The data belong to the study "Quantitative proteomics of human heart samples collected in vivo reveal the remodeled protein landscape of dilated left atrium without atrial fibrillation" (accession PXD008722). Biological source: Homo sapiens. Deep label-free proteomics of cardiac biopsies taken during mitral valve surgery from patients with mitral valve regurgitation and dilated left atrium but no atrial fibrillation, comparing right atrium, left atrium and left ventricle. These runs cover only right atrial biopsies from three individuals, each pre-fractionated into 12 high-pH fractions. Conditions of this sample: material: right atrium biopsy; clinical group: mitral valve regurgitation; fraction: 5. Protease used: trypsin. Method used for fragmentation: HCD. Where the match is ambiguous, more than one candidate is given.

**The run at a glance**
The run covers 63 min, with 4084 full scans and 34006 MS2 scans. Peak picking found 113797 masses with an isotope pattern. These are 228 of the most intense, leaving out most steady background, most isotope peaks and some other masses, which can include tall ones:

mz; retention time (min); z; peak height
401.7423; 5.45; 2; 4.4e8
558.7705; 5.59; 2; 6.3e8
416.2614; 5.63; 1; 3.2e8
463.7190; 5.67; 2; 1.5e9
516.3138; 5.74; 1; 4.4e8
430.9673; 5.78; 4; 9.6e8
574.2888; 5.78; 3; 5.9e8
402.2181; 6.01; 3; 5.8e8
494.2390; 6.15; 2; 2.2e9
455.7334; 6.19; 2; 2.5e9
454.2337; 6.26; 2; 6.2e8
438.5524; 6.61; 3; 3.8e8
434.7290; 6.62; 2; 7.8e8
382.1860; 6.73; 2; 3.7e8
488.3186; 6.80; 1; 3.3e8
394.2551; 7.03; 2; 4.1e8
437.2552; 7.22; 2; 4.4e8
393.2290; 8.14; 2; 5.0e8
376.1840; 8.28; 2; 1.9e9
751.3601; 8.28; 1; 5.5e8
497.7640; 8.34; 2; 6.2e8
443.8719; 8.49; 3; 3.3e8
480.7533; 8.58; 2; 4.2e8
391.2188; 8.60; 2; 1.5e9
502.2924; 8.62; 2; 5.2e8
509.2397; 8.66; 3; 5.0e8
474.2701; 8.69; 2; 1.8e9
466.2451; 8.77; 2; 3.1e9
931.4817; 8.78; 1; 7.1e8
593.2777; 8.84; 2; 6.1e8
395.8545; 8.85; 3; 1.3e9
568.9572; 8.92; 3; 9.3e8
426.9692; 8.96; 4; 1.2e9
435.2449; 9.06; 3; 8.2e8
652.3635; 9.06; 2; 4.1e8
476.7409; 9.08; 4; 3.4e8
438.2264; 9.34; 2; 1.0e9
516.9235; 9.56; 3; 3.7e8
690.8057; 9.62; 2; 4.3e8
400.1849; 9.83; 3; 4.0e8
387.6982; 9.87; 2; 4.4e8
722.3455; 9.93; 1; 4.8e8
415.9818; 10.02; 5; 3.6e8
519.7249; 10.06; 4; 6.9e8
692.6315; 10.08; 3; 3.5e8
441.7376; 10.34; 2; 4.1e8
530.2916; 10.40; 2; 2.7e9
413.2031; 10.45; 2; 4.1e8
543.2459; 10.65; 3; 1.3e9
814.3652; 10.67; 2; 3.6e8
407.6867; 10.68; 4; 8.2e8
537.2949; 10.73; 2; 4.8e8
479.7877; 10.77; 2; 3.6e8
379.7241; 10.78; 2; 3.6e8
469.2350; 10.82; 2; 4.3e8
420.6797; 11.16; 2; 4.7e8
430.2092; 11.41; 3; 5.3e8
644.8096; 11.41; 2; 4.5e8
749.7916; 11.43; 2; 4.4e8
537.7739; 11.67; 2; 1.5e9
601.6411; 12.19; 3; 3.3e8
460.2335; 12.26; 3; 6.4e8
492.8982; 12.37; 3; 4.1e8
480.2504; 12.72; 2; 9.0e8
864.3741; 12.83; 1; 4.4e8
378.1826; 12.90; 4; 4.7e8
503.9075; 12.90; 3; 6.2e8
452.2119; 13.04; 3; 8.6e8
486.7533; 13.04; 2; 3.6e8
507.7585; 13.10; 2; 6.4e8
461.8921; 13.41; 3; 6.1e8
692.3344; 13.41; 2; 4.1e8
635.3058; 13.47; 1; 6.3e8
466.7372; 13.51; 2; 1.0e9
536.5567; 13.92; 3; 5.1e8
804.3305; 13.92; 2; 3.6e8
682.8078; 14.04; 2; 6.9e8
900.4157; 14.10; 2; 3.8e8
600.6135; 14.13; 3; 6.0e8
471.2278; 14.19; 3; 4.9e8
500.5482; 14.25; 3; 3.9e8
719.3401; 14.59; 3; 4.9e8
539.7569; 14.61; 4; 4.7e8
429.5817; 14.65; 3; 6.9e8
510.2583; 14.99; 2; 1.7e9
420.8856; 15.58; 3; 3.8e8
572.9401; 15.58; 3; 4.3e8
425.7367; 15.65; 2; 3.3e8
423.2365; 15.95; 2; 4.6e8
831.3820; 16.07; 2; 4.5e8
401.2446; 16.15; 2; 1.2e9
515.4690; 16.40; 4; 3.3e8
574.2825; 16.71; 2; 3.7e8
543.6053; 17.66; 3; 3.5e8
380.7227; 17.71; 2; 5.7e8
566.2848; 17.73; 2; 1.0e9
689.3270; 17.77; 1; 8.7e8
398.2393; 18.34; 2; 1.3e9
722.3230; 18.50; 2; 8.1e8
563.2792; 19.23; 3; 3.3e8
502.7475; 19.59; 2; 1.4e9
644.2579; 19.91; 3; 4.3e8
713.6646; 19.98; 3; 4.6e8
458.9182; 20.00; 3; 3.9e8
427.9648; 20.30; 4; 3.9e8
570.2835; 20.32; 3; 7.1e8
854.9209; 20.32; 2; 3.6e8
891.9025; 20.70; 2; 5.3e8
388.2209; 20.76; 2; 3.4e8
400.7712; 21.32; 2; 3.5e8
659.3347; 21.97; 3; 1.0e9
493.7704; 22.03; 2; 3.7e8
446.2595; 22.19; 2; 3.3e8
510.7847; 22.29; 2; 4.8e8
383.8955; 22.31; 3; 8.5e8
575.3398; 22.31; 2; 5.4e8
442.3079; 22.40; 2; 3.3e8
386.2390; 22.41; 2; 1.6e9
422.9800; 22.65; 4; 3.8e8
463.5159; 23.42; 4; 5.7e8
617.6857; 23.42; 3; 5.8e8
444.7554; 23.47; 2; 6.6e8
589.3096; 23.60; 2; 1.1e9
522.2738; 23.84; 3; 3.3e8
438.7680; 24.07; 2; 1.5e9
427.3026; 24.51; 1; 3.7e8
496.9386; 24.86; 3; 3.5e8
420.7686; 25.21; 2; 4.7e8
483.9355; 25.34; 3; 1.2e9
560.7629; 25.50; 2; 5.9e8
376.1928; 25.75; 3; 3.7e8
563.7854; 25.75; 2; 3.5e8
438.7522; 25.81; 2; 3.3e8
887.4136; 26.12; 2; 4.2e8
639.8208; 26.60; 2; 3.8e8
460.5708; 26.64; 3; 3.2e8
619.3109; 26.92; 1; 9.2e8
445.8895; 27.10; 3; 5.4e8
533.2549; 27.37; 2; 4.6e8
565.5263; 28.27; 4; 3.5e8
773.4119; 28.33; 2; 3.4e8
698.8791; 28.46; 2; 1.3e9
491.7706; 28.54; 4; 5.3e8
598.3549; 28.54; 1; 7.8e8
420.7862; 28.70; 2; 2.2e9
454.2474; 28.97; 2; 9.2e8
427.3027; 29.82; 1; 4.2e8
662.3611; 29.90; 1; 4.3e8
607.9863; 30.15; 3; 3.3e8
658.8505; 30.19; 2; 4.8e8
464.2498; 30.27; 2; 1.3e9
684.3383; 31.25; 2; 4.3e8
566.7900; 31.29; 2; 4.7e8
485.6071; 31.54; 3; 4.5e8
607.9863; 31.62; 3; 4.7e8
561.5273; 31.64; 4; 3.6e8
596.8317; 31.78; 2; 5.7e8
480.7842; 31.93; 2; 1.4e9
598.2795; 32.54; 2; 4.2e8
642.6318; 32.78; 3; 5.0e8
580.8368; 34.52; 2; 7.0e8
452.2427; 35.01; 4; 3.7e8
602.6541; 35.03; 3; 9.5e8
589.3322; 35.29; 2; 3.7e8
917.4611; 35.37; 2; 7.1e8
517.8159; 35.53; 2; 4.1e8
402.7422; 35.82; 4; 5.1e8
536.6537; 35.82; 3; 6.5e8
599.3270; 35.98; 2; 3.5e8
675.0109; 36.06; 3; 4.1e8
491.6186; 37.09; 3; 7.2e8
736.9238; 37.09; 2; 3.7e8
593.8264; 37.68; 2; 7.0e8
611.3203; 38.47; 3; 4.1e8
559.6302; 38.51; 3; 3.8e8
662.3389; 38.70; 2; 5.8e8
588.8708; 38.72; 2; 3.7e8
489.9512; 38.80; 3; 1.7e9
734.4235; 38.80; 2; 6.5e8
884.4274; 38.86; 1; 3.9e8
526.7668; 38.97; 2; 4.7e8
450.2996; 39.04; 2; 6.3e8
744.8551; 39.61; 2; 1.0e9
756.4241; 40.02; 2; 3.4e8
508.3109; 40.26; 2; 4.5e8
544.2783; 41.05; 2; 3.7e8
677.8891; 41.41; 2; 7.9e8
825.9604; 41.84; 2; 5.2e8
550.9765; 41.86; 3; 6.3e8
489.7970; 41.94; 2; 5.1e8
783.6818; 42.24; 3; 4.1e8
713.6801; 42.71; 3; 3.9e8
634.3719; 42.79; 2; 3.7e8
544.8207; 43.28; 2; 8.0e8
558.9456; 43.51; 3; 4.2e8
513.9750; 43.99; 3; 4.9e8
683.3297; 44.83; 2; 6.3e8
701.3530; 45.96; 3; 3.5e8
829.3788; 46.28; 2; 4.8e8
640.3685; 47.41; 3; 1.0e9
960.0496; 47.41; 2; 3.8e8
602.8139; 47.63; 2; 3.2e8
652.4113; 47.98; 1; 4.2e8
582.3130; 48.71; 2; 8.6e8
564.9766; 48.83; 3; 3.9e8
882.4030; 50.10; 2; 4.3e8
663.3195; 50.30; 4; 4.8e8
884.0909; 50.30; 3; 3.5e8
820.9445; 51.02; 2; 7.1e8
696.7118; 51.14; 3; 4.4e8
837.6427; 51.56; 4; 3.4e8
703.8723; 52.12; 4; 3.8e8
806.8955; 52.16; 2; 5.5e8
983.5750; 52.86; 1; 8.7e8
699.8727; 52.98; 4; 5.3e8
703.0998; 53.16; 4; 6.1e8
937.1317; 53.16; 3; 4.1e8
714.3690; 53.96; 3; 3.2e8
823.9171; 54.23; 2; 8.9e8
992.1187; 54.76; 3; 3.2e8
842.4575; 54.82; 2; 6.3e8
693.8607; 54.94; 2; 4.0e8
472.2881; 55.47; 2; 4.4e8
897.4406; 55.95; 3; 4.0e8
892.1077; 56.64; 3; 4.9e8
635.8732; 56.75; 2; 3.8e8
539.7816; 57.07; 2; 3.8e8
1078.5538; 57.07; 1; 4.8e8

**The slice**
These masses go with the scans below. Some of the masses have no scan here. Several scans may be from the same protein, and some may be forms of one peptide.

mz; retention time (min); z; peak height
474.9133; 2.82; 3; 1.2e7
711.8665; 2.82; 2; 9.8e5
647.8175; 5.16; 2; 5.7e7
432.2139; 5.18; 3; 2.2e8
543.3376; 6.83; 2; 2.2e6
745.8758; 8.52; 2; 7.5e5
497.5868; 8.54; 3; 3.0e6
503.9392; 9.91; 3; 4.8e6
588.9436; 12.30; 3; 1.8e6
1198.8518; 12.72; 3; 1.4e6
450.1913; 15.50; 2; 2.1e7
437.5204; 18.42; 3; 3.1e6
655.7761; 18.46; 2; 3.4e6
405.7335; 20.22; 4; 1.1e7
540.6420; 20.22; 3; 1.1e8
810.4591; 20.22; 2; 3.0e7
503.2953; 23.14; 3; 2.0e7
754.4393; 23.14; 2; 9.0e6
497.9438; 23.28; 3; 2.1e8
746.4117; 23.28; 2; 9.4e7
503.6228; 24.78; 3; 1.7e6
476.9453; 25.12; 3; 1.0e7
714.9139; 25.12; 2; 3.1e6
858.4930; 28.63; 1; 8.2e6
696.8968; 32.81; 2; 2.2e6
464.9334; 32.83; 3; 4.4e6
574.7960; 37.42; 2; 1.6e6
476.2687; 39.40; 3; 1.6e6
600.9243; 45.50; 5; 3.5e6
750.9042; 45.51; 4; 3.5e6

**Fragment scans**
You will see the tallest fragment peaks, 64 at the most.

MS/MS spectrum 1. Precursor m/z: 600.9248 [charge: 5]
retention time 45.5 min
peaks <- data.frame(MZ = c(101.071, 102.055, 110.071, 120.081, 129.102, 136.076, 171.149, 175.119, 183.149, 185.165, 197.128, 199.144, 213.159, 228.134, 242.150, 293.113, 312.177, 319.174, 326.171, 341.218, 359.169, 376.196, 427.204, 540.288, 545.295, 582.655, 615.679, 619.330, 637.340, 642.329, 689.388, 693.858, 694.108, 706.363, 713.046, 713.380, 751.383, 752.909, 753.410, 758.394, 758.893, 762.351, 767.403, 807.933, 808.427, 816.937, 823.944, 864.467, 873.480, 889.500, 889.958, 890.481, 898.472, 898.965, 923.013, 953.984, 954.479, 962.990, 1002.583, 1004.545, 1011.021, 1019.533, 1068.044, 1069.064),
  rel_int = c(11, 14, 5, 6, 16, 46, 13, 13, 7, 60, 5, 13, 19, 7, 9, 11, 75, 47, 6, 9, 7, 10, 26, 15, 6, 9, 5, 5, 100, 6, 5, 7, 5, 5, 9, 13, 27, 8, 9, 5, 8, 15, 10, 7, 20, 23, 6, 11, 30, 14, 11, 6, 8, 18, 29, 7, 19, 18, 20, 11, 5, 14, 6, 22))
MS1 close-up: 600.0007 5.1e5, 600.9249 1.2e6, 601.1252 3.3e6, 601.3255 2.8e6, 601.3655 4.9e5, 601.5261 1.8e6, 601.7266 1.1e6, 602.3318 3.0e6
Ions assigned: y1 +R at 175.119; y2 +H at 312.177; y3 +D at 427.204; y4 +L at 540.288; y5 +P at 637.340; y5++ at 319.174; y6 +N at 751.383; y6++ at 376.196; y7 +L at 864.467; b2 +VL at 213.159; b3 +Q at 341.218; b14++ at 816.937; b15++ +L at 873.480; b15+++ at 582.655; b16++ +V at 923.013; b16+++ at 615.679; b17++ +Y at 1004.545; b18++ +E at 1069.064; b18+++ at 713.046; y5-H2O at 619.330; b14-H2O++ at 807.933; b14-NH3++ at 808.427; a2 at 185.165; internal LN at 228.134; internal LQ at 242.150; internal YE at 293.113; internal PLD at 326.171; Imm-Q at 101.071; Imm-E at 102.055; Imm-H at 110.071; Imm-Y at 136.076; b18+++ isotope at 713.380
Top hit: VLQIEKEGAIHREELVYELNPLDHR
Est. probability: 99%
Protein: Complement C4-B (C4B, P0C0L5) (or a close relative)

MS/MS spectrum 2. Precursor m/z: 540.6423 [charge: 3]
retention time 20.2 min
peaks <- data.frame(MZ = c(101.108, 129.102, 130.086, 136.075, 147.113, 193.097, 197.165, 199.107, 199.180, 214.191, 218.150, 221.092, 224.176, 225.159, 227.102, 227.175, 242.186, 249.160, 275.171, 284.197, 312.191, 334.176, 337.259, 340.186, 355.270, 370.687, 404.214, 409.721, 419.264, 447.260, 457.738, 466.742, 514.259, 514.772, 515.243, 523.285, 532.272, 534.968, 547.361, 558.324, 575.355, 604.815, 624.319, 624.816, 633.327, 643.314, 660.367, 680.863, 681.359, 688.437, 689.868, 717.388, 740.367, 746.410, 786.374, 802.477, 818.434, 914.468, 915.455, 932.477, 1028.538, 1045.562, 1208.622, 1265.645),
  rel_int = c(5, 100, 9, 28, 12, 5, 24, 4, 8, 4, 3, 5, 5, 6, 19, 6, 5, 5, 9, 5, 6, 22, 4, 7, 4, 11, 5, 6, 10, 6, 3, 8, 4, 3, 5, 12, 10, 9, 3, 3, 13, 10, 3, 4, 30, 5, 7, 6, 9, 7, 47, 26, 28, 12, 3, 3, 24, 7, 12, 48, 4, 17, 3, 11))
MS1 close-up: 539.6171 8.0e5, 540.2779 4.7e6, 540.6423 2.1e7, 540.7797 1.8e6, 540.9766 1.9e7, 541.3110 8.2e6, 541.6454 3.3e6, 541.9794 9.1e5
Ions assigned: y1 +K at 147.113; y2 +A at 218.150; y3 +G at 275.171; y4 +E at 404.214; y5 +Q at 532.272; y6 +K at 660.367; y7 +G at 717.388; y8 +T at 818.434; y8++ at 409.721; y9 +N at 932.477; y9++ at 466.742; y10 +I at 1045.562; y10++ at 523.285; y11 +Y at 1208.622; y11++ at 604.815; y12 +G at 1265.645; y12++ at 633.327; y13++ +L at 689.868; y14++ +I at 746.410; b2 +KI at 242.186; b3 +L at 355.270; b5 +GY at 575.355; b6 +I at 688.437; b7 +N at 802.477; y1-H2O at 129.102; y1-NH3 at 130.086; y5-H2O at 514.259; y5-NH3 at 515.243; y9-H2O at 914.468; y9-NH3 at 915.455; y9-H2O++ at 457.738; y10-NH3 at 1028.538; y10-NH3++ at 514.772; y12-H2O++ at 624.319; y12-NH3++ at 624.816; y13-H2O++ at 680.863; y13-NH3++ at 681.359; b2-H2O at 224.176; b2-NH3 at 225.159; b3-H2O at 337.259; b5-NH3 at 558.324; a1 at 101.108; a2 at 214.191; a5 at 547.361; precursor-NH3+++ at 534.968; internal GY-CO at 193.097; internal IL-CO at 199.180; internal GY at 221.092; internal IL at 227.175; internal ILG at 284.197; internal LGY at 334.176; internal ILGY at 447.260; Imm-Y at 136.075
Top hit: KILGYINTGKQEGAK
Est. probability: 99%
Protein: Aldehyde dehydrogenase, mitochondrial (ALDH2, P05091)

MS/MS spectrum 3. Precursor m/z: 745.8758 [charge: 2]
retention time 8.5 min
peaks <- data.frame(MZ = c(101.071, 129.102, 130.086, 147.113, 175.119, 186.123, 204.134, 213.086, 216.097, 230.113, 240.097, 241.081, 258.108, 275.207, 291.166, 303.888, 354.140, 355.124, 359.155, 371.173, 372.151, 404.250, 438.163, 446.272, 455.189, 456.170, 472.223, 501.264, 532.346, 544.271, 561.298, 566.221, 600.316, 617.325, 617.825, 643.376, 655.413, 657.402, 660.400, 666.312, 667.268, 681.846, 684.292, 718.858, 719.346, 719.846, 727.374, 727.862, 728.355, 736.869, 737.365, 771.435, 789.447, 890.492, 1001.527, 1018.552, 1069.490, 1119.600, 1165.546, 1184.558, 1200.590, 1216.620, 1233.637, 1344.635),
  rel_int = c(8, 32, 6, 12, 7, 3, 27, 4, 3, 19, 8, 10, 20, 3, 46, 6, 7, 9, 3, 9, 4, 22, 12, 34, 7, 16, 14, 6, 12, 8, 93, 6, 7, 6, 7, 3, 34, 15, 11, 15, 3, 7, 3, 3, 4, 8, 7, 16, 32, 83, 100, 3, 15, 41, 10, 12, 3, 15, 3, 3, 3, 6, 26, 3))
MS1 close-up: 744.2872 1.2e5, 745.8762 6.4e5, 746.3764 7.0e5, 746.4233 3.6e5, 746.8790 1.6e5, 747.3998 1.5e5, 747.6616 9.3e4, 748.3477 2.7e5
Ions assigned: y1 +K at 147.113; y2 +G at 204.134; y3 +S at 291.166; y4 +L at 404.250; y5 +K at 532.346; y6 +Q at 660.400; y7 +E at 789.447; y8 +T at 890.492; y9 +Q at 1018.552; y10 +T at 1119.600; y11 +N at 1233.637; y11++ at 617.325; y12++ +E at 681.846; b2 +QE at 258.108; b3 +N at 372.151; b10 at 1200.590; b12 +SG at 1344.635; y1-H2O at 129.102; y1-NH3 at 130.086; y2-H2O at 186.123; y6-NH3 at 643.376; y7-H2O at 771.435; y9-NH3 at 1001.527; y9-NH3++ at 501.264; y11-NH3 at 1216.620; b2-H2O at 240.097; b2-NH3 at 241.081; b3-H2O at 354.140; b3-NH3 at 355.124; b4-H2O at 455.189; b4-NH3 at 456.170; b6-H2O at 684.292; b9-H2O at 1069.490; a1 at 101.071; a2 at 230.113; precursor-H2O++ at 736.869; precursor-NH3++ at 737.365; internal NT at 216.097; internal QTE at 359.155; y11++ isotope at 617.825
Top hit: QENTQTEQKLSGK
Est. probability: 99%
Protein: Kinesin-1 heavy chain (KIF5B, P33176)

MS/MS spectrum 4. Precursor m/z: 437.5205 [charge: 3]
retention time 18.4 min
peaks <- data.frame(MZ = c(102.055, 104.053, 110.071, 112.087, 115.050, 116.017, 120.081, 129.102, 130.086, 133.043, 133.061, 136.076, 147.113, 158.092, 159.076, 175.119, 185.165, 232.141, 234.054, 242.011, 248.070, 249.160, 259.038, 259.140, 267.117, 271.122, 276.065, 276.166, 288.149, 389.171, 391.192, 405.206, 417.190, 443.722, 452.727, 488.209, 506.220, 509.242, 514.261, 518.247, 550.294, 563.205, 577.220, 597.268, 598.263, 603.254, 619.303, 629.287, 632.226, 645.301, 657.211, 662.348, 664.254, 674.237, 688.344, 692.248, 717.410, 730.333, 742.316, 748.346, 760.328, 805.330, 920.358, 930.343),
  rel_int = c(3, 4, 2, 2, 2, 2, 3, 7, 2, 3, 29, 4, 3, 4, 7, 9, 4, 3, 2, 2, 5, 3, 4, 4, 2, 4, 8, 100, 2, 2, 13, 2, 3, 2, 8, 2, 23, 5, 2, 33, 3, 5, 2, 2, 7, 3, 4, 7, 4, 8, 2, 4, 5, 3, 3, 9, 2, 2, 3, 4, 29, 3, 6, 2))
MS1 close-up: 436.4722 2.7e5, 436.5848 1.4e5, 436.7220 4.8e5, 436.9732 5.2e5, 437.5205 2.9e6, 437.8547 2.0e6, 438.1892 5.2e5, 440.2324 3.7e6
Ions assigned: y1 +R at 175.119; y2 +T at 276.166; y3 +D at 391.192; y4 +D at 506.220; y5 +L at 619.303; y6 +E at 748.346; y7++ +R at 452.727; y8++ +M at 518.247; y9++ +C[Carbamidomethyl] at 598.263; b2 +DC[Carbamidomethyl] at 276.065; b4 +MR at 563.205; b5 +E at 692.248; b6 +L at 805.330; b7 +D at 920.358; y1-NH3 at 158.092; y2-NH3 at 259.140; y4-H2O at 488.209; y6-H2O at 730.333; y7-H2O++ at 443.722; y8-H2O++ at 509.242; b5-H2O at 674.237; a2 at 248.070; a5 at 664.254; internal MR at 288.149; internal MRE at 417.190; internal RELD at 514.261; internal C[Carbamidomethyl]MRE at 577.220; Imm-E at 102.055; Imm-M at 104.053; Imm-R-NH3 at 112.087; Imm-C(cam) at 133.043
Top hit: DC[Carbamidomethyl]MRELDDTR
Est. probability: 99%
Protein: Myosin-9 (MYH9, P35579)

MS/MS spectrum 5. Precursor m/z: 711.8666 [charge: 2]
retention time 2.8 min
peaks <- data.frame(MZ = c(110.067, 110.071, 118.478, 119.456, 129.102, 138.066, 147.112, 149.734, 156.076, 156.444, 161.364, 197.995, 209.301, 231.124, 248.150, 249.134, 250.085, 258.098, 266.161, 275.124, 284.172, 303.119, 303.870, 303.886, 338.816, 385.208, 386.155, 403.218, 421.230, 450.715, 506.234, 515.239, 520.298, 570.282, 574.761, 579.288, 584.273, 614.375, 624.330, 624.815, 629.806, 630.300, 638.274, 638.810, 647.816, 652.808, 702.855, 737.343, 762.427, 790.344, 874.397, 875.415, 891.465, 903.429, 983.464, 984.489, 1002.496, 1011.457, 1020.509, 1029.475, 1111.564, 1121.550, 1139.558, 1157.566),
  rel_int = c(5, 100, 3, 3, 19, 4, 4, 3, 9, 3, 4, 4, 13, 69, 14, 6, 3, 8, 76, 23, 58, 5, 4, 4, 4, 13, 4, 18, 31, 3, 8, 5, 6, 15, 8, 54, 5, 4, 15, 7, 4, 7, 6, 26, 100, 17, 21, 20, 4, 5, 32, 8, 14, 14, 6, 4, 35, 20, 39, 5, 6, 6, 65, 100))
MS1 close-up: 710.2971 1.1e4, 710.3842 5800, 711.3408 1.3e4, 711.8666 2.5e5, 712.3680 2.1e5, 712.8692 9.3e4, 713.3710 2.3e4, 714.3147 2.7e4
Ions assigned: y1 +K at 147.112; y2 +H at 284.172; y3 +H at 421.230; y4 +V at 520.298; y6 +EI at 762.427; y7 +E at 891.465; y8 +E at 1020.509; y9 +H at 1157.566; y9++ at 579.288; y10++ +H at 647.816; b2 +KH at 266.161; b3 +H at 403.218; b6 +EEE at 790.344; b7 +I at 903.429; b8 +V at 1002.496; b9 +H at 1139.558; b9++ at 570.282; b10++ +H at 638.810; y1-H2O at 129.102; b2-H2O at 248.150; b2-NH3 at 249.134; b3-H2O at 385.208; b4-NH3 at 515.239; b8-H2O at 984.489; b9-H2O at 1121.550; b10-H2O++ at 629.806; b10-NH3++ at 630.300; a9 at 1111.564; precursor-H2O++ at 702.855; internal HH at 275.124; Imm-H at 110.071
Top hit: KHHEEEIVHHK
Est. probability: 99%
Protein: ATPase inhibitor, mitochondrial (ATP5IF1, Q9UII2)

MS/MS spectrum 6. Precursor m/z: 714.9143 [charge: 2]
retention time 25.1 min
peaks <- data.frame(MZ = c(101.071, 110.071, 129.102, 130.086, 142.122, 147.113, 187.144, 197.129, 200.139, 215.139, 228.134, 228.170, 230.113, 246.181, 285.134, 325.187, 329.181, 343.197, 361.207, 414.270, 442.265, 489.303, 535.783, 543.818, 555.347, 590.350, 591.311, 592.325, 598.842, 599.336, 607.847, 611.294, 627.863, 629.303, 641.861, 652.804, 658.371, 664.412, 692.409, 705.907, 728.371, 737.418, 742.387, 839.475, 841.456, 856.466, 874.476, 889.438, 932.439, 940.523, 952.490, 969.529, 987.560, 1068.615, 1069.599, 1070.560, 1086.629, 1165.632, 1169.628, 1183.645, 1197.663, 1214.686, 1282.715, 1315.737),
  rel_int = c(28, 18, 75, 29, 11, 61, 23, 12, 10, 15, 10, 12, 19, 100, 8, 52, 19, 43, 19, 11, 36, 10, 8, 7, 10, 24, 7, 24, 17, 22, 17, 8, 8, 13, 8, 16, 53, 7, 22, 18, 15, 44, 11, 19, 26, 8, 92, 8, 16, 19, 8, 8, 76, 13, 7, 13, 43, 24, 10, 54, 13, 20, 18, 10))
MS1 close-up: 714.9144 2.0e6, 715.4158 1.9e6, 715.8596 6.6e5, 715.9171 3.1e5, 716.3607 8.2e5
Ions assigned: y1 +K at 147.113; y2 +V at 246.181; y3 +D at 361.207; y4 +K at 489.303; y5 +T at 590.350; y6 +F at 737.418; y7 +H at 874.476; y8 +L at 987.560; y9 +V at 1086.629; y9++ at 543.818; y10 +Q at 1214.686; y10++ at 607.847; y11 +T at 1315.737; y11++ at 658.371; b2 +IT at 215.139; b3 +Q at 343.197; b4 +V at 442.265; b5 +L at 555.347; b6 +H at 692.409; b7 +F at 839.475; b8 +T at 940.523; b9 +K at 1068.615; b10 +D at 1183.645; b10++ at 592.325; b11 +V at 1282.715; b11++ at 641.861; y1-H2O at 129.102; y1-NH3 at 130.086; y2-H2O at 228.170; y7-H2O at 856.466; y9-NH3 at 1069.599; y10-NH3 at 1197.663; y10-H2O++ at 598.842; y10-NH3++ at 599.336; b2-H2O at 197.129; b3-H2O at 325.187; b10-H2O at 1165.632; a2 at 187.144; a4 at 414.270; a6 at 664.412; precursor-H2O++ at 705.907; internal QV-CO at 200.139; internal QV at 228.134; internal TQ at 230.113; internal HF at 285.134; internal TQV at 329.181; Imm-Q at 101.071; Imm-H at 110.071
Top hit: ITQVLHFTKDVK
Est. probability: 99%
Protein: Complement C4-B (C4B, P0C0L5) (or a close relative)

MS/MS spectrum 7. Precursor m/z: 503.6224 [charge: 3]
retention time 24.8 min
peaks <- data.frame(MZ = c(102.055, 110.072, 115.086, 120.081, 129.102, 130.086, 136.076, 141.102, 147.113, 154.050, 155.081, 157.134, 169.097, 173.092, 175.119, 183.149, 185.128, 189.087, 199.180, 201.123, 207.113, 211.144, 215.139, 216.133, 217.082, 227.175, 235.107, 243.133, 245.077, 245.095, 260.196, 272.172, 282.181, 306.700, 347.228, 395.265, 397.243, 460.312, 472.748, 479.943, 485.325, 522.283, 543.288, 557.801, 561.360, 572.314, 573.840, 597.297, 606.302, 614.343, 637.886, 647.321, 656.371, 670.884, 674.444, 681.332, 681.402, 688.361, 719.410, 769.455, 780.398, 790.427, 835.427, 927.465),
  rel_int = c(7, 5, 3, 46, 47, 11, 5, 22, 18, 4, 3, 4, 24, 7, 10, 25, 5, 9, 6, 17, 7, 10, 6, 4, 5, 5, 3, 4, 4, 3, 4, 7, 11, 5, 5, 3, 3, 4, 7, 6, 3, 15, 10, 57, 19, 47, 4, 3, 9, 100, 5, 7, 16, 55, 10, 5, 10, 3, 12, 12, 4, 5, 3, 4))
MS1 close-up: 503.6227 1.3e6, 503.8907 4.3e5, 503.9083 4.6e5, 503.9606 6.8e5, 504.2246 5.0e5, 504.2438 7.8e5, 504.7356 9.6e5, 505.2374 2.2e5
Ions assigned: y1 +R at 175.119; y5 at 572.314; y8++ +TRN[Deamidated] at 472.748; y9++ +V at 522.283; y10++ +A at 557.801; y11++ +I at 614.343; y12++ +I at 670.884; y13++ +P at 719.410; y13+++ at 479.943; b2 +AP at 169.097; b3 +I at 282.181; b4 +I at 395.265; y8-NH3 at 927.465; a2 at 141.102; internal TA-H2O at 155.081; internal IA-CO at 157.134; internal TA at 173.092; internal PI-CO at 183.149; internal IA at 185.128; internal II-CO at 199.180; internal VT at 201.123; internal PI at 211.144; internal II at 227.175
Top hit: APIIAVTRN[Deamidated]PQTAR
Est. probability: 98%
Protein: Pyruvate kinase PKM (PKM, P14618)

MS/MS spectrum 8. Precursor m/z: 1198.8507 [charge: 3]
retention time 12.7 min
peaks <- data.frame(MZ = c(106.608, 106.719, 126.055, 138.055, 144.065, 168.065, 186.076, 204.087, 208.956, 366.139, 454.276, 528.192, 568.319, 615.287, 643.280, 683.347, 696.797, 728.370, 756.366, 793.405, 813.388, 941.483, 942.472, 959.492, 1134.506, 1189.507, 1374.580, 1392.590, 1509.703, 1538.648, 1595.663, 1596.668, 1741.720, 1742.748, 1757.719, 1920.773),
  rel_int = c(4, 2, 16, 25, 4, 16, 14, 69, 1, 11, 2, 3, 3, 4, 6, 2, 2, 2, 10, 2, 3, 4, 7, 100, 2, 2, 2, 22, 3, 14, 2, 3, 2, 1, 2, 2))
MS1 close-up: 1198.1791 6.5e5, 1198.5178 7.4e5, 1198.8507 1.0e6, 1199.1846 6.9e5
Ions assigned: nothing assigned
Top hit: not identified

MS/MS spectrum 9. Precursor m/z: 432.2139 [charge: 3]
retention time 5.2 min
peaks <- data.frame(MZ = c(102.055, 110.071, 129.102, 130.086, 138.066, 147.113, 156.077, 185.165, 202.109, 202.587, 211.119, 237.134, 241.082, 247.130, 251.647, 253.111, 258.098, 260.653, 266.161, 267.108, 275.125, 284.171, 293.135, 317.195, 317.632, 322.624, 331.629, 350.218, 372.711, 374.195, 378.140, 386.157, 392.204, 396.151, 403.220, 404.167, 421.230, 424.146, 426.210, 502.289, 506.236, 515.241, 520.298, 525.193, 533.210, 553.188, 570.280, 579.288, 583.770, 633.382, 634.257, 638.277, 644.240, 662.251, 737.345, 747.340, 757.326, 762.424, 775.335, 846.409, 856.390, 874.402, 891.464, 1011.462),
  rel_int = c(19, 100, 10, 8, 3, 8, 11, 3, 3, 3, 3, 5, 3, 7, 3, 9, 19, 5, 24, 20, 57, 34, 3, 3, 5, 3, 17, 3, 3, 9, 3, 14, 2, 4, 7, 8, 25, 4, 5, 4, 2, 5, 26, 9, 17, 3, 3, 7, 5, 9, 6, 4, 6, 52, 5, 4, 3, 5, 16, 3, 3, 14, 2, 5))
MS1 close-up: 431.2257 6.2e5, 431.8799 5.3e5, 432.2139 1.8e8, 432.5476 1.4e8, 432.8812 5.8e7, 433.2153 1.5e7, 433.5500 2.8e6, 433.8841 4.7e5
Compared with scan 5, this peptide measures about 128.10 Da lighter. Recurring here: that scan's y1, y2, y3, y4, y6, y7 and y9++. Shifted by that mass: that scan's b3 to 275.125 (b2 here), b6 to 662.251 (b5 here), b7 to 775.335 (b6 here), b8 to 874.402 (b7 here), b9 to 1011.462 (b8 here).
Ions assigned: y1 +K at 147.113; y2 +H at 284.171; y3 +H at 421.230; y3++ at 211.119; y4 +V at 520.298; y4++ at 260.653; y5 +I at 633.382; y5++ at 317.195; y6 +E at 762.424; y7 +E at 891.464; y9++ +HE at 579.288; b2 +HH at 275.125; b2++ at 138.066; b3 +E at 404.167; b3++ at 202.587; b4 +E at 533.210; b4++ at 267.108; b5 +E at 662.251; b5++ at 331.629; b6 +I at 775.335; b7 +V at 874.402; b8 +H at 1011.462; b8++ at 506.236; y1-H2O at 129.102; y1-NH3 at 130.086; y2-H2O at 266.161; y3-H2O at 403.220; y4-H2O at 502.289; y6-H2O++ at 372.711; y9-H2O++ at 570.280; b3-H2O at 386.157; b5-H2O at 644.240; b5-H2O++ at 322.624; b6-H2O at 757.326; b7-H2O at 856.390; a2 at 247.130; a5 at 634.257; a6 at 747.340; a7 at 846.409; precursor-H2O+++ at 426.210; internal VH at 237.134; internal IVH at 350.218; internal VHH at 374.195; internal HEE-H2O at 378.140; internal HEE at 396.151; internal HEEE at 525.193; Imm-E at 102.055; Imm-H at 110.071
Top hit: HHEEEIVHHK
Est. probability: 99%
Protein: ATPase inhibitor, mitochondrial (ATP5IF1, Q9UII2)

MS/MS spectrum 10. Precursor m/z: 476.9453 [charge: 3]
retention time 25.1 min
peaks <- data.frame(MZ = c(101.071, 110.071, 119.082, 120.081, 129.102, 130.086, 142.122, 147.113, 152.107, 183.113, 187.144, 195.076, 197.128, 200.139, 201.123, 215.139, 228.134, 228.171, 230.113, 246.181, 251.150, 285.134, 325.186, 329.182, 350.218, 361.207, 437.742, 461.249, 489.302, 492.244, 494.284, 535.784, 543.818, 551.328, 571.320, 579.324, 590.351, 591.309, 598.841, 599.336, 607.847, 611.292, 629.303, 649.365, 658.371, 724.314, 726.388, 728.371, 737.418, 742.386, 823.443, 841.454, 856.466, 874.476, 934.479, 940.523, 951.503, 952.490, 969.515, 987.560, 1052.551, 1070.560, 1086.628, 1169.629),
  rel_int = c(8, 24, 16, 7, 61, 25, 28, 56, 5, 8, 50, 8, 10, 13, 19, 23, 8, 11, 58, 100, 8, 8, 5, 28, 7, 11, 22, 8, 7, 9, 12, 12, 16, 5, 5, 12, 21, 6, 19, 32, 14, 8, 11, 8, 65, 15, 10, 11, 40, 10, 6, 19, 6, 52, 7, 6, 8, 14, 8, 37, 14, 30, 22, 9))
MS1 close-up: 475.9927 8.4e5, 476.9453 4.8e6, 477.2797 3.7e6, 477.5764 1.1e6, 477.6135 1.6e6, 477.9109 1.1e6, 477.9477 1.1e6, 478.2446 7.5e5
Same neutral mass as scan 6, in a different charge state and at about the same time. Shared peaks include scan 6's y5, y6, y7, y8, y9, y9++, y10++ and y11++.
Ions assigned: y1 +K at 147.113; y2 +V at 246.181; y3 +D at 361.207; y4 +K at 489.302; y5 +T at 590.351; y6 +F at 737.418; y7 +H at 874.476; y7++ at 437.742; y8 +L at 987.560; y8++ at 494.284; y9 +V at 1086.628; y9++ at 543.818; y10++ +Q at 607.847; y11++ +T at 658.371; b2 +IT at 215.139; b8 at 940.523; y1-H2O at 129.102; y1-NH3 at 130.086; y2-H2O at 228.171; y7-H2O at 856.466; y10-H2O++ at 598.841; y10-NH3++ at 599.336; y11-H2O++ at 649.365; b2-H2O at 197.128; b3-H2O at 325.186; a2 at 187.144; internal QV-CO at 200.139; internal QV at 228.134; internal TQ at 230.113; internal LH at 251.150; internal HF at 285.134; internal TQV at 329.182; internal VLH at 350.218; internal FTKD at 492.244; Imm-Q at 101.071; Imm-H at 110.071; Imm-F at 120.081
Top hit: ITQVLHFTKDVK
Est. probability: 99%
Protein: Complement C4-B (C4B, P0C0L5) (or a close relative)

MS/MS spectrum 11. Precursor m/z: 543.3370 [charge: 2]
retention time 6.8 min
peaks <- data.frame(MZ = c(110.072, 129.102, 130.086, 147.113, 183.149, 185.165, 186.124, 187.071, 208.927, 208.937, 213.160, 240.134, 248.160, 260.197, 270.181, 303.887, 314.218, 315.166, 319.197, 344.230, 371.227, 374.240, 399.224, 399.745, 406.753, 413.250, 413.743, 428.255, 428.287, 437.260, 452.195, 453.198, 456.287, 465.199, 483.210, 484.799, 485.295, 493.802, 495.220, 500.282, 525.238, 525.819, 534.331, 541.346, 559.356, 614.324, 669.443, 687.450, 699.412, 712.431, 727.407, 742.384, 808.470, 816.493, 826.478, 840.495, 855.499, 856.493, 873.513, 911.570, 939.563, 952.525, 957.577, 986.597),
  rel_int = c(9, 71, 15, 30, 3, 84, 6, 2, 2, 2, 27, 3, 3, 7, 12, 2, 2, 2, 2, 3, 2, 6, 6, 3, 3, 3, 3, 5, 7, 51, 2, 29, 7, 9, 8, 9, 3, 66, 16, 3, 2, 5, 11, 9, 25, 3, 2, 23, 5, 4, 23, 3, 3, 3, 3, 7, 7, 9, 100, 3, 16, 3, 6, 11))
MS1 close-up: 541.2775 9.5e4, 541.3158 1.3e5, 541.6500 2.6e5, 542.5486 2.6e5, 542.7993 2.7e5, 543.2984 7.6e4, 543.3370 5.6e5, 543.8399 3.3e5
Ions assigned: y1 +K at 147.113; y2 +I at 260.197; y3 +N at 374.240; y5 +GK at 559.356; y6 +K at 687.450; y6++ at 344.230; y7 +E at 816.493; y8 +G at 873.513; y8++ at 437.260; y9 +L at 986.597; y9++ at 493.802; b2 +VL at 213.160; b3 +G at 270.181; b4 +E at 399.224; b7 +KGK at 712.431; b8 +N at 826.478; b8++ at 413.743; b9 +I at 939.563; y1-H2O at 129.102; y1-NH3 at 130.086; y7-H2O++ at 399.745; y8-H2O at 855.499; y8-NH3 at 856.493; y8-H2O++ at 428.255; y9-H2O++ at 484.799; y9-NH3++ at 485.295; b8-H2O at 808.470; a2 at 185.165; a4 at 371.227; a9 at 911.570; precursor-H2O++ at 534.331; internal KG at 186.124; internal GE at 187.071; internal KGK at 314.218; internal GEK at 315.166; internal GKNI at 413.250
Top hit: VLGEKGKNIK
Est. probability: 99%
Protein: Pyruvate kinase PKM (PKM, P14618)

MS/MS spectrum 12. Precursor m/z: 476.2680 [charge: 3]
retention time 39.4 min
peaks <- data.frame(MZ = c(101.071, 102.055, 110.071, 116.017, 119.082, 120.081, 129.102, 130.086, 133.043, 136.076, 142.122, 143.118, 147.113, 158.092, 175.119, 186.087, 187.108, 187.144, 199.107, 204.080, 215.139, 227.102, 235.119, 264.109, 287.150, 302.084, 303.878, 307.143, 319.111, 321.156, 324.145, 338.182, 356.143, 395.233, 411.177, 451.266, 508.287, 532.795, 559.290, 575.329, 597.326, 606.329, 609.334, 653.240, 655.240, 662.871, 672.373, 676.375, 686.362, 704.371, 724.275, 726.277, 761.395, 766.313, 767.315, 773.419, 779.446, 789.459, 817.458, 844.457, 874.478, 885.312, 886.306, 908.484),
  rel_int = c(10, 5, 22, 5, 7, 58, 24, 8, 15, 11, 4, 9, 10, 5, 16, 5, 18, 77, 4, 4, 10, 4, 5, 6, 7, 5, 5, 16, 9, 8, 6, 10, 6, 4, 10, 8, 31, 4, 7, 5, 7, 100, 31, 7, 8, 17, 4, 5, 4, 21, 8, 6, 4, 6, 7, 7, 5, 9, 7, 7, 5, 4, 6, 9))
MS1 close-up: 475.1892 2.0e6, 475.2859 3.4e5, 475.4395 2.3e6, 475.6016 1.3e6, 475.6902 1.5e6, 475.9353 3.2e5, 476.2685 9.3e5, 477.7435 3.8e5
Ions assigned: y1 +R at 175.119; y2 +Y at 338.182; y3 +L at 451.266; y4 +G at 508.287; y5 +T at 609.334; y7 +GI at 779.446; y8 +E at 908.484; y9++ +R at 532.795; y10++ +F at 606.329; y11++ +L at 662.871; b2 +TL at 215.139; b6 at 704.371; b7 +I at 817.458; y1-NH3 at 158.092; y2-NH3 at 321.156; y10-H2O++ at 597.326; b6-H2O at 686.362; a2 at 187.144; a6 at 676.375; a7 at 789.459; Imm-E at 102.055; Imm-F at 120.081; Imm-Y at 136.076
Top hit: TLFREGITGLYR isolated at M+1
Est. probability: 99%
Protein: Mitochondrial carnitine/acylcarnitine carrier protein (SLC25A20, O43772)

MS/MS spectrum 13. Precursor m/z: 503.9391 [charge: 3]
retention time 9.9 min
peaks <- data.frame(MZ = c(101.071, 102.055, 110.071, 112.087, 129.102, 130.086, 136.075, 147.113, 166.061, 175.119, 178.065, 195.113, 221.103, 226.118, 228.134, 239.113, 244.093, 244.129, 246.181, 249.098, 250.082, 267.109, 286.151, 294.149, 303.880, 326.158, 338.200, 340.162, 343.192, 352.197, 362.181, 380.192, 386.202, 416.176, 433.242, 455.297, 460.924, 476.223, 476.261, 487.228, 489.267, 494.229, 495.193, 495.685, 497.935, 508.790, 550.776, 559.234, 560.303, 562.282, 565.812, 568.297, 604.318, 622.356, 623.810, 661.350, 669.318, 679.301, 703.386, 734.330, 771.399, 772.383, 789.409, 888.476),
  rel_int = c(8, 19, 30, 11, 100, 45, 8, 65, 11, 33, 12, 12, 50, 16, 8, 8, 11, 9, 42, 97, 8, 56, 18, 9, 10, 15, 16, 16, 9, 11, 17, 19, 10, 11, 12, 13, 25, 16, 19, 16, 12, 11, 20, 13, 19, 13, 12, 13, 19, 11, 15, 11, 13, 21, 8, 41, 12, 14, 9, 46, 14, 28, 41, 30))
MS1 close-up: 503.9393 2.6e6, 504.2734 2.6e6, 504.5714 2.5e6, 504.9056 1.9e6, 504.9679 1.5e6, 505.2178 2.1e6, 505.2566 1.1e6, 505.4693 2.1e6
Ions assigned: y1 +K at 147.113; y2 +V at 246.181; y4 +NE at 489.267; y5 +A at 560.303; y6 +T at 661.350; y7 +Q at 789.409; y8 +V at 888.476; y9++ +K at 508.790; y10++ +N at 565.812; y11++ +L at 622.356; y12+++ +H at 460.924; b2 +EH at 267.109; b3 +L at 380.192; b10++ at 568.297; y1-H2O at 129.102; y1-NH3 at 130.086; y7-H2O at 771.399; y7-NH3 at 772.383; y7-H2O++ at 386.202; b2-H2O at 249.098; b3-H2O at 362.181; b4-H2O at 476.223; b5-H2O at 604.318; b6-H2O at 703.386; b11-H2O++ at 623.810; a1 at 102.055; a2 at 239.113; a3 at 352.197; precursor-H2O+++ at 497.935; internal LN at 228.134; internal NE at 244.093; internal TANE at 416.176; internal LNKV at 455.297; Imm-Q at 101.071; Imm-H at 110.071
Top hit: EHLNKVQTANEVK
Est. probability: 99%
Protein: Kinesin-1 heavy chain (KIF5B, P33176)

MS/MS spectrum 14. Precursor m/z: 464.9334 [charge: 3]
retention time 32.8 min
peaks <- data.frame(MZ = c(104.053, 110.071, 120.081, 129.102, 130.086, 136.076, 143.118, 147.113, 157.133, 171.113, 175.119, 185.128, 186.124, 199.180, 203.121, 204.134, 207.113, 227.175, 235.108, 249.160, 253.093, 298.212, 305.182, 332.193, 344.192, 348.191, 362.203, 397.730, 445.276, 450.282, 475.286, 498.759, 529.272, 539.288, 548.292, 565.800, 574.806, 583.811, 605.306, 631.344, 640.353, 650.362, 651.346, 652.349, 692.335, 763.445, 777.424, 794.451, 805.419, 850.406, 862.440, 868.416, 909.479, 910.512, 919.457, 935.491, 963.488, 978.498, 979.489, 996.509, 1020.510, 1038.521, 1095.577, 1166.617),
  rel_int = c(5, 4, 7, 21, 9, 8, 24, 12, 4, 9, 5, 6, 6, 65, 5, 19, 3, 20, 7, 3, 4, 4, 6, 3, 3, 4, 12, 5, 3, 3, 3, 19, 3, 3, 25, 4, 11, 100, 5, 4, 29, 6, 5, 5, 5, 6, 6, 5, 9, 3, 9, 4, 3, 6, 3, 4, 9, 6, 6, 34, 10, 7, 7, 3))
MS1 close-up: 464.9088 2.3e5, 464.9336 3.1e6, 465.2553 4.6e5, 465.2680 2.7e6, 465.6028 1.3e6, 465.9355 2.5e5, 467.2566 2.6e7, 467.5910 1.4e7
Ions assigned: y1 +K at 147.113; y2 +G at 204.134; y3 +T at 305.182; y4 +G at 362.203; y5 +L at 475.286; y7 +RY at 794.451; y7++ at 397.730; y8 +D at 909.479; y9 +S at 996.509; y9++ at 498.759; y10 +V at 1095.577; y10++ at 548.292; y11 +A at 1166.617; y11++ at 583.811; y12++ +L at 640.353; b2 +LL at 227.175; b3 +A at 298.212; y1-H2O at 129.102; y1-NH3 at 130.086; y2-H2O at 186.124; y4-H2O at 344.192; y7-NH3 at 777.424; y9-H2O at 978.498; y9-NH3 at 979.489; y10-H2O++ at 539.288; y11-H2O++ at 574.806; y12-H2O++ at 631.344; a2 at 199.180; internal AV-CO at 143.118; internal LA-CO at 157.133; internal AV at 171.113; internal LA at 185.128; Imm-Y at 136.076
Top hit: LLAVSDRYLGTGK
Est. probability: 99%
Protein: Presequence protease, mitochondrial (PITRM1, Q5JRX3)

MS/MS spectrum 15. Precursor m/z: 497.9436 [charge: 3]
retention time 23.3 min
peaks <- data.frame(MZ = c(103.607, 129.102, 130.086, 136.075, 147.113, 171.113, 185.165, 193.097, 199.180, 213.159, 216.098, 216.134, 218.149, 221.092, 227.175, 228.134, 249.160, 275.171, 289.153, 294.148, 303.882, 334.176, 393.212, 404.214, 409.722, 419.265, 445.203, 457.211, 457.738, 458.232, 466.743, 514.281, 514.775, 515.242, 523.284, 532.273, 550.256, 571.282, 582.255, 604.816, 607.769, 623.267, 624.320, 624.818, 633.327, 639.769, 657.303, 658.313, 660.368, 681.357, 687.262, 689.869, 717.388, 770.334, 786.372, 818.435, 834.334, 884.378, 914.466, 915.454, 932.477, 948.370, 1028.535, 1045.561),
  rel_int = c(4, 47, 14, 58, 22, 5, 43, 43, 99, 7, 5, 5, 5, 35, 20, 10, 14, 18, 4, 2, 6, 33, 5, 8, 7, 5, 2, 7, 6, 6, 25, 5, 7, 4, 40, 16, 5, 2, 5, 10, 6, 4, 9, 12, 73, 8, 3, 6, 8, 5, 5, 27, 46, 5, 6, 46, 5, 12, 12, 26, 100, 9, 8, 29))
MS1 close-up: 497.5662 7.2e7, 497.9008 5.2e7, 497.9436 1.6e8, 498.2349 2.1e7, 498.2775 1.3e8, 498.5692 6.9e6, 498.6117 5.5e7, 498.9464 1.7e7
Compared with scan 2, this peptide measures about 128.10 Da lighter. The peaks in common include that scan's y8++, y9, y9++, y10, y10++, y11++, y12++ and y13++. Moved by the same mass: that scan's b3 to 227.175 (b2 here).
Ions assigned: y1 +K at 147.113; y2 +A at 218.149; y3 +G at 275.171; y4 +E at 404.214; y5 +Q at 532.273; y6 +K at 660.368; y7 +G at 717.388; y8 +T at 818.435; y8++ at 409.722; y9 +N at 932.477; y9++ at 466.743; y10 +I at 1045.561; y10++ at 523.284; y11++ +Y at 604.816; y12++ +G at 633.327; y13++ +L at 689.869; b2 +IL at 227.175; y1-H2O at 129.102; y1-NH3 at 130.086; y5-NH3 at 515.242; y9-H2O at 914.466; y9-NH3 at 915.454; y9-H2O++ at 457.738; y9-NH3++ at 458.232; y10-NH3 at 1028.535; y10-H2O++ at 514.281; y10-NH3++ at 514.775; y12-H2O++ at 624.320; y12-NH3++ at 624.818; y13-NH3++ at 681.357; a2 at 199.180; internal LG at 171.113; internal GY-CO at 193.097; internal NT at 216.098; internal GY at 221.092; internal IN at 228.134; internal LGY at 334.176; Imm-Y at 136.075
Top hit: ILGYINTGKQEGAK
Est. probability: 99%
Protein: Aldehyde dehydrogenase, mitochondrial (ALDH2, P05091)
Probably co-isolated: LVDSKNFDDYM[Oxidation]K, charge 3, m/z 497.57; its peaks: b2 at 213.159; y2 at 294.148; y3 at 457.211; y5 at 687.262; y6 at 834.334; y7 at 948.370

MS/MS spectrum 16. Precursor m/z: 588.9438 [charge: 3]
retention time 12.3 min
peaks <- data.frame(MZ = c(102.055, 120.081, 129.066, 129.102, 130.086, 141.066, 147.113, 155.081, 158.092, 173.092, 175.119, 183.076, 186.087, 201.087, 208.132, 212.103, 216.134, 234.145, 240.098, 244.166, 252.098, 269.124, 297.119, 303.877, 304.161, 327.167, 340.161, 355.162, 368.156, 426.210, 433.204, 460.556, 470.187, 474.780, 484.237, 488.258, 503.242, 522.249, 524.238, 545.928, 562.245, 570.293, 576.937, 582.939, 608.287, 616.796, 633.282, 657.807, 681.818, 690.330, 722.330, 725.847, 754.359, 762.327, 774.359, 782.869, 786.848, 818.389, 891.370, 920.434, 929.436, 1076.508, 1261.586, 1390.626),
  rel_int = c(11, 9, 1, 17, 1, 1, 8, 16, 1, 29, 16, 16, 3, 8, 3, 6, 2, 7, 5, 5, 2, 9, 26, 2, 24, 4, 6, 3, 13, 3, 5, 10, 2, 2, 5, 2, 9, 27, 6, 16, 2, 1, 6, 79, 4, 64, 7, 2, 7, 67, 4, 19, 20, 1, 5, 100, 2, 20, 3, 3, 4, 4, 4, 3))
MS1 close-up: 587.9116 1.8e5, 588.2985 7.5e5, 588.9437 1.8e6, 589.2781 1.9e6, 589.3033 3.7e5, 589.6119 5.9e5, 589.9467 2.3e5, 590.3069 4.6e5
Ions assigned: y1 +R at 175.119; y2 +E at 304.161; y3 +E at 433.204; y4 +E at 562.245; y5 +A at 633.282; y6 +Q[Deamidated] at 762.327; y7 +E at 891.370; y8++ +R at 524.238; y10++ +GK at 616.796; y11++ +F at 690.330; y12++ +A at 725.847; y13++ +G at 754.359; y13+++ at 503.242; y14++ +G at 782.869; y14+++ at 522.249; y15++ +A at 818.389; y15+++ at 545.928; b2 +EA at 201.087; y1-NH3 at 158.092; y10-NH3++ at 608.287; y11-NH3++ at 681.818; y14-NH3++ at 774.359; b2-H2O at 183.076; b3-H2O at 240.098; b4-H2O at 297.119; b5-H2O at 368.156; b13-H2O++ at 657.807; b14-H2O++ at 722.330; b15-H2O++ at 786.848; a1 at 102.055; a2 at 173.092; precursor-H2O+++ at 582.939; internal AG at 129.066; internal AGG at 186.087; Imm-F at 120.081
Top hit: EAGGAFGKREQ[Deamidated]AEEER
Est. probability: 99%
Protein: ATPase inhibitor, mitochondrial (ATP5IF1, Q9UII2)

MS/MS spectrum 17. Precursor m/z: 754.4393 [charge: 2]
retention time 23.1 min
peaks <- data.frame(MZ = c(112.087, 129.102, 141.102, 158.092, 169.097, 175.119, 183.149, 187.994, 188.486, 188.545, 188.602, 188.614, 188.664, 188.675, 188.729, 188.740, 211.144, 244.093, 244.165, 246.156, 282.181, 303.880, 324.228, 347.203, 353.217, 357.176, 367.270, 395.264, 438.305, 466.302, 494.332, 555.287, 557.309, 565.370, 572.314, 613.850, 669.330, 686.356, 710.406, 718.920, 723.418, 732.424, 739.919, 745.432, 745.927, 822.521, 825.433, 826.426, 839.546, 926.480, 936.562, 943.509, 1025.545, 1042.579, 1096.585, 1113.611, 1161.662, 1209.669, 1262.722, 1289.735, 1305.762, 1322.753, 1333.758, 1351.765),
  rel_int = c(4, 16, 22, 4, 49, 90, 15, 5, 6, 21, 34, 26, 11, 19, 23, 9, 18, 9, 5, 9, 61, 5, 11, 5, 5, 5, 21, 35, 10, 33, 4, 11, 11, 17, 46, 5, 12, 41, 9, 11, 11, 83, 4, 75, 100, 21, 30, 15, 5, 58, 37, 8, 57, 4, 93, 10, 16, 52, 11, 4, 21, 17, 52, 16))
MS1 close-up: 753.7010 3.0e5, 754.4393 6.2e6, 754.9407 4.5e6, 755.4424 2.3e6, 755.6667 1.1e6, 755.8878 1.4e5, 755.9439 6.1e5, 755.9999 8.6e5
Against scan 7, the neutral mass is about 0.98 Da lighter. Recurring here: that scan's b2, b3, b4, y1 and y5. Moved by the same mass, divided by the ion's charge: scan 7's y10++ to 557.309, y11++ to 613.850, y13++ to 718.920.
Ions assigned: y1 +R at 175.119; y2 +A at 246.156; y3 +T at 347.203; y5 +PQ at 572.314; y6 +N at 686.356; y8 +TR at 943.509; y9 +V at 1042.579; y10 +A at 1113.611; y10++ at 557.309; y11++ +I at 613.850; y13++ +PI at 718.920; b2 +AP at 169.097; b3 +I at 282.181; b4 +I at 395.264; b5 +A at 466.302; b6 +V at 565.370; b8 +TR at 822.521; b9 +N at 936.562; b11 +PQ at 1161.662; b12 +T at 1262.722; b13 +A at 1333.758; y1-NH3 at 158.092; y5-NH3 at 555.287; y6-NH3 at 669.330; y7-NH3 at 825.433; y8-NH3 at 926.480; y9-NH3 at 1025.545; y10-NH3 at 1096.585; y11-NH3 at 1209.669; y12-NH3 at 1322.753; y13-NH3++ at 710.406; a2 at 141.102; a4 at 367.270; a5 at 438.305; a13 at 1305.762; precursor-H2O++ at 745.432; precursor-NH3++ at 745.927; internal PI-CO at 183.149; internal PI at 211.144; internal PII at 324.228; internal PIIAV at 494.332; Imm-R-NH3 at 112.087
Top hit: APIIAVTRNPQTAR
Est. probability: 99%
Protein: Pyruvate kinase PKM (PKM, P14618)

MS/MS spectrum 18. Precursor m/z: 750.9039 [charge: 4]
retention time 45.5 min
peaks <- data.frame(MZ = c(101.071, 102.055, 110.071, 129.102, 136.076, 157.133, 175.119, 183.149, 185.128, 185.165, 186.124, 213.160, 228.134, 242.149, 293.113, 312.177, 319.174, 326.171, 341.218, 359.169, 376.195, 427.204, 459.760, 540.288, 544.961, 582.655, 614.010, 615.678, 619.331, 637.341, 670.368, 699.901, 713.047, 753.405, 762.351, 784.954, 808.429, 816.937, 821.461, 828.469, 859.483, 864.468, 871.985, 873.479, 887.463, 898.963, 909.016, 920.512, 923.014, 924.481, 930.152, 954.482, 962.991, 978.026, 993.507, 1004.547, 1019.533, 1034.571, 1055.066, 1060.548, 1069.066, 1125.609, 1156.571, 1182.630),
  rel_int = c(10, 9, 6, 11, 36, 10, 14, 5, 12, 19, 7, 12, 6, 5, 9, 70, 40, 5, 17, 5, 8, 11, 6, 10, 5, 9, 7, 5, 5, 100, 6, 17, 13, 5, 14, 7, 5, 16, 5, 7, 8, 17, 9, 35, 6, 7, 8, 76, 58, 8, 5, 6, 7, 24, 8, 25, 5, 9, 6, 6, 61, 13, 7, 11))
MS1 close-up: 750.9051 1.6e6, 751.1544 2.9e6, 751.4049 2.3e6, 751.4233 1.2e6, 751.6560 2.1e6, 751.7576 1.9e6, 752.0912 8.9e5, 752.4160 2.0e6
Same neutral mass as scan 1, at another charge and at about the same time. Shared peaks include that scan's y1, y2, y3, y4, y5, y5++, y6++ and y7.
Ions assigned: y1 +R at 175.119; y2 +H at 312.177; y3 +D at 427.204; y4 +L at 540.288; y5 +P at 637.341; y5++ at 319.174; y6++ +N at 376.195; y7 +L at 864.468; y8 +E at 993.507; y9 +Y at 1156.571; y22+++ at 887.463; y23+++ +Q at 930.152; b2 +VL at 213.160; b3 +Q at 341.218; b14++ at 816.937; b14+++ at 544.961; b15++ +L at 873.479; b15+++ at 582.655; b16++ +V at 923.014; b16+++ at 615.678; b17++ +Y at 1004.547; b18++ +E at 1069.066; b18+++ at 713.047; b19++ +L at 1125.609; b20++ +N at 1182.630; y5-H2O at 619.331; b14-NH3++ at 808.429; b18-NH3++ at 1060.548; a2 at 185.165; internal AI-CO at 157.133; internal AI at 185.128; internal LN at 228.134; internal LQ at 242.149; internal YE at 293.113; internal PLD at 326.171; Imm-Q at 101.071; Imm-E at 102.055; Imm-H at 110.071; Imm-Y at 136.076
Top hit: VLQIEKEGAIHREELVYELNPLDHR
Est. probability: 99%
Protein: Complement C4-B (C4B, P0C0L5) (or a close relative)

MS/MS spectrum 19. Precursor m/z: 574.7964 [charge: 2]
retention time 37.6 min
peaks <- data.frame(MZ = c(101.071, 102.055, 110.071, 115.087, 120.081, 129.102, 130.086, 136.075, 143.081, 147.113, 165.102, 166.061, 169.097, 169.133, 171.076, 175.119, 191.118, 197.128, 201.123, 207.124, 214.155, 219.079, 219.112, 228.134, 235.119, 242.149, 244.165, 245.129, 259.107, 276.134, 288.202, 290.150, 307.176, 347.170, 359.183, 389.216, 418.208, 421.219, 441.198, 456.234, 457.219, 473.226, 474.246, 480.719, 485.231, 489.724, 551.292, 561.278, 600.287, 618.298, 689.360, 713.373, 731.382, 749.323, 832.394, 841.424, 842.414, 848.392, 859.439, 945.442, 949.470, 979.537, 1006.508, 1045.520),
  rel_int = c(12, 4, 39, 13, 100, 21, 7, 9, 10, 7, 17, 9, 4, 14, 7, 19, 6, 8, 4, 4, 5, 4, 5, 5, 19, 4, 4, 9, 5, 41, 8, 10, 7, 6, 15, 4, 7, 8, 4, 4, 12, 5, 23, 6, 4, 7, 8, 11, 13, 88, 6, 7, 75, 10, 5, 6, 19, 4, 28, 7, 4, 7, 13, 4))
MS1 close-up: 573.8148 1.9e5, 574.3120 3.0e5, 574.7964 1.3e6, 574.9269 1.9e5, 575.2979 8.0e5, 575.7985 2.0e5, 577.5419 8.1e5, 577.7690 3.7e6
Ions assigned: y1 +R at 175.119; y3 +PW[Oxidation] at 474.246; y4 +S at 561.278; y5 +G at 618.298; y6 +L at 731.382; y7 +Q at 859.439; y8 +F at 1006.508; b2 +AA at 143.081; b3 +F at 290.150; b4 +Q at 418.208; y2-H2O at 359.183; y3-H2O at 456.234; y3-NH3 at 457.219; y5-H2O at 600.287; y6-H2O at 713.373; y7-H2O at 841.424; y7-NH3 at 842.414; y7-H2O++ at 421.219; a2 at 115.087; internal AF-CO at 191.118; internal QL-CO at 214.155; internal AF at 219.112; internal QL at 242.149; internal FQ at 276.134; internal AFQ at 347.170; internal FQL at 389.216; Imm-Q at 101.071; Imm-F at 120.081
Top hit: AAFQLGSPW[Oxidation]R
Est. probability: 70%
Alternative assignments: AAFQLGSP[Oxidation]WR - 5%; anything else - 25%
The peaks do not settle the modification site.
Protein: Aldehyde dehydrogenase, mitochondrial (ALDH2, P05091), if the peptide is right

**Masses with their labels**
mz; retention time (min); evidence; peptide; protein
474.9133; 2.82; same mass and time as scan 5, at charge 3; KHHEEEIVHHK; ATP5IF1
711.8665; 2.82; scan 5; KHHEEEIVHHK; ATP5IF1
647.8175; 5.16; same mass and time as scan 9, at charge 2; HHEEEIVHHK; ATP5IF1
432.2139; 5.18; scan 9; HHEEEIVHHK; ATP5IF1
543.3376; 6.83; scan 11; VLGEKGKNIK; PKM
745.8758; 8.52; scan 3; QENTQTEQKLSGK; KIF5B
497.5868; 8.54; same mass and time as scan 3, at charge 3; QENTQTEQKLSGK; KIF5B
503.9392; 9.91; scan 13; EHLNKVQTANEVK; KIF5B
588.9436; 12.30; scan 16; EAGGAFGKREQ[Deamidated]AEEER; ATP5IF1
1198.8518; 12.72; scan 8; no label; -
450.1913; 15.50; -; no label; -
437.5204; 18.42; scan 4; DC[Carbamidomethyl]MRELDDTR; MYH9
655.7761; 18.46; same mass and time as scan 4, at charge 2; DC[Carbamidomethyl]MRELDDTR; MYH9
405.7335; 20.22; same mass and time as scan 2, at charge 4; KILGYINTGKQEGAK; ALDH2
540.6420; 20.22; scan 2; KILGYINTGKQEGAK; ALDH2
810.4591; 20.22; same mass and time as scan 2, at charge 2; KILGYINTGKQEGAK; ALDH2
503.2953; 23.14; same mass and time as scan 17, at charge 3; APIIAVTRNPQTAR; PKM
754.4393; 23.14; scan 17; APIIAVTRNPQTAR; PKM
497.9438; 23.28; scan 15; ILGYINTGKQEGAK; ALDH2
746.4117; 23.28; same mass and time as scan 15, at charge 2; ILGYINTGKQEGAK; ALDH2
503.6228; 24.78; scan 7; APIIAVTRN[Deamidated]PQTAR; PKM
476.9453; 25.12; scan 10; ITQVLHFTKDVK; C4B (or a close relative)
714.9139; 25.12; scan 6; ITQVLHFTKDVK; C4B (or a close relative)
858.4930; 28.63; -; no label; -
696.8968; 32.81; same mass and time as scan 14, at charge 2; LLAVSDRYLGTGK; PITRM1
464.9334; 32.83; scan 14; LLAVSDRYLGTGK; PITRM1
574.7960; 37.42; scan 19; AAFQLGSPW[Oxidation]R (uncertain); ALDH2, if the peptide is right
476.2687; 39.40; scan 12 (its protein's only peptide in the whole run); TLFREGITGLYR isolated at M+1; SLC25A20 (rests on one peptide)
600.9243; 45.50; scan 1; VLQIEKEGAIHREELVYELNPLDHR; C4B (or a close relative)
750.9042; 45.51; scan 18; VLQIEKEGAIHREELVYELNPLDHR; C4B (or a close relative)

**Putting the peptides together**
- Scans 1, 6, 10 and 18: 2 peptides of Complement C4-B (C4B, P0C0L5). These scans cover residues 930-954 and 1647-1658 of its 1744 residues. Each could also come from a close relative.
- Scans 2 and 15: 2 peptides of Aldehyde dehydrogenase, mitochondrial (ALDH2, P05091). These scans cover residues 369-383 of its 517 residues. Scan 19 may belong here too.
- Scans 3 and 13: 2 peptides of Kinesin-1 heavy chain (KIF5B, P33176). These scans cover residues 214-226 and 686-698 of its 963 residues.
- Scans 5, 9 and 16: 3 peptides of ATPase inhibitor, mitochondrial (ATP5IF1, Q9UII2). These scans cover residues 42-57 and 72-82 of its 106 residues.
- Scans 7, 11 and 17: 2 peptides of Pyruvate kinase PKM (PKM, P14618). These scans cover residues 257-266 and 448-461 of its 531 residues.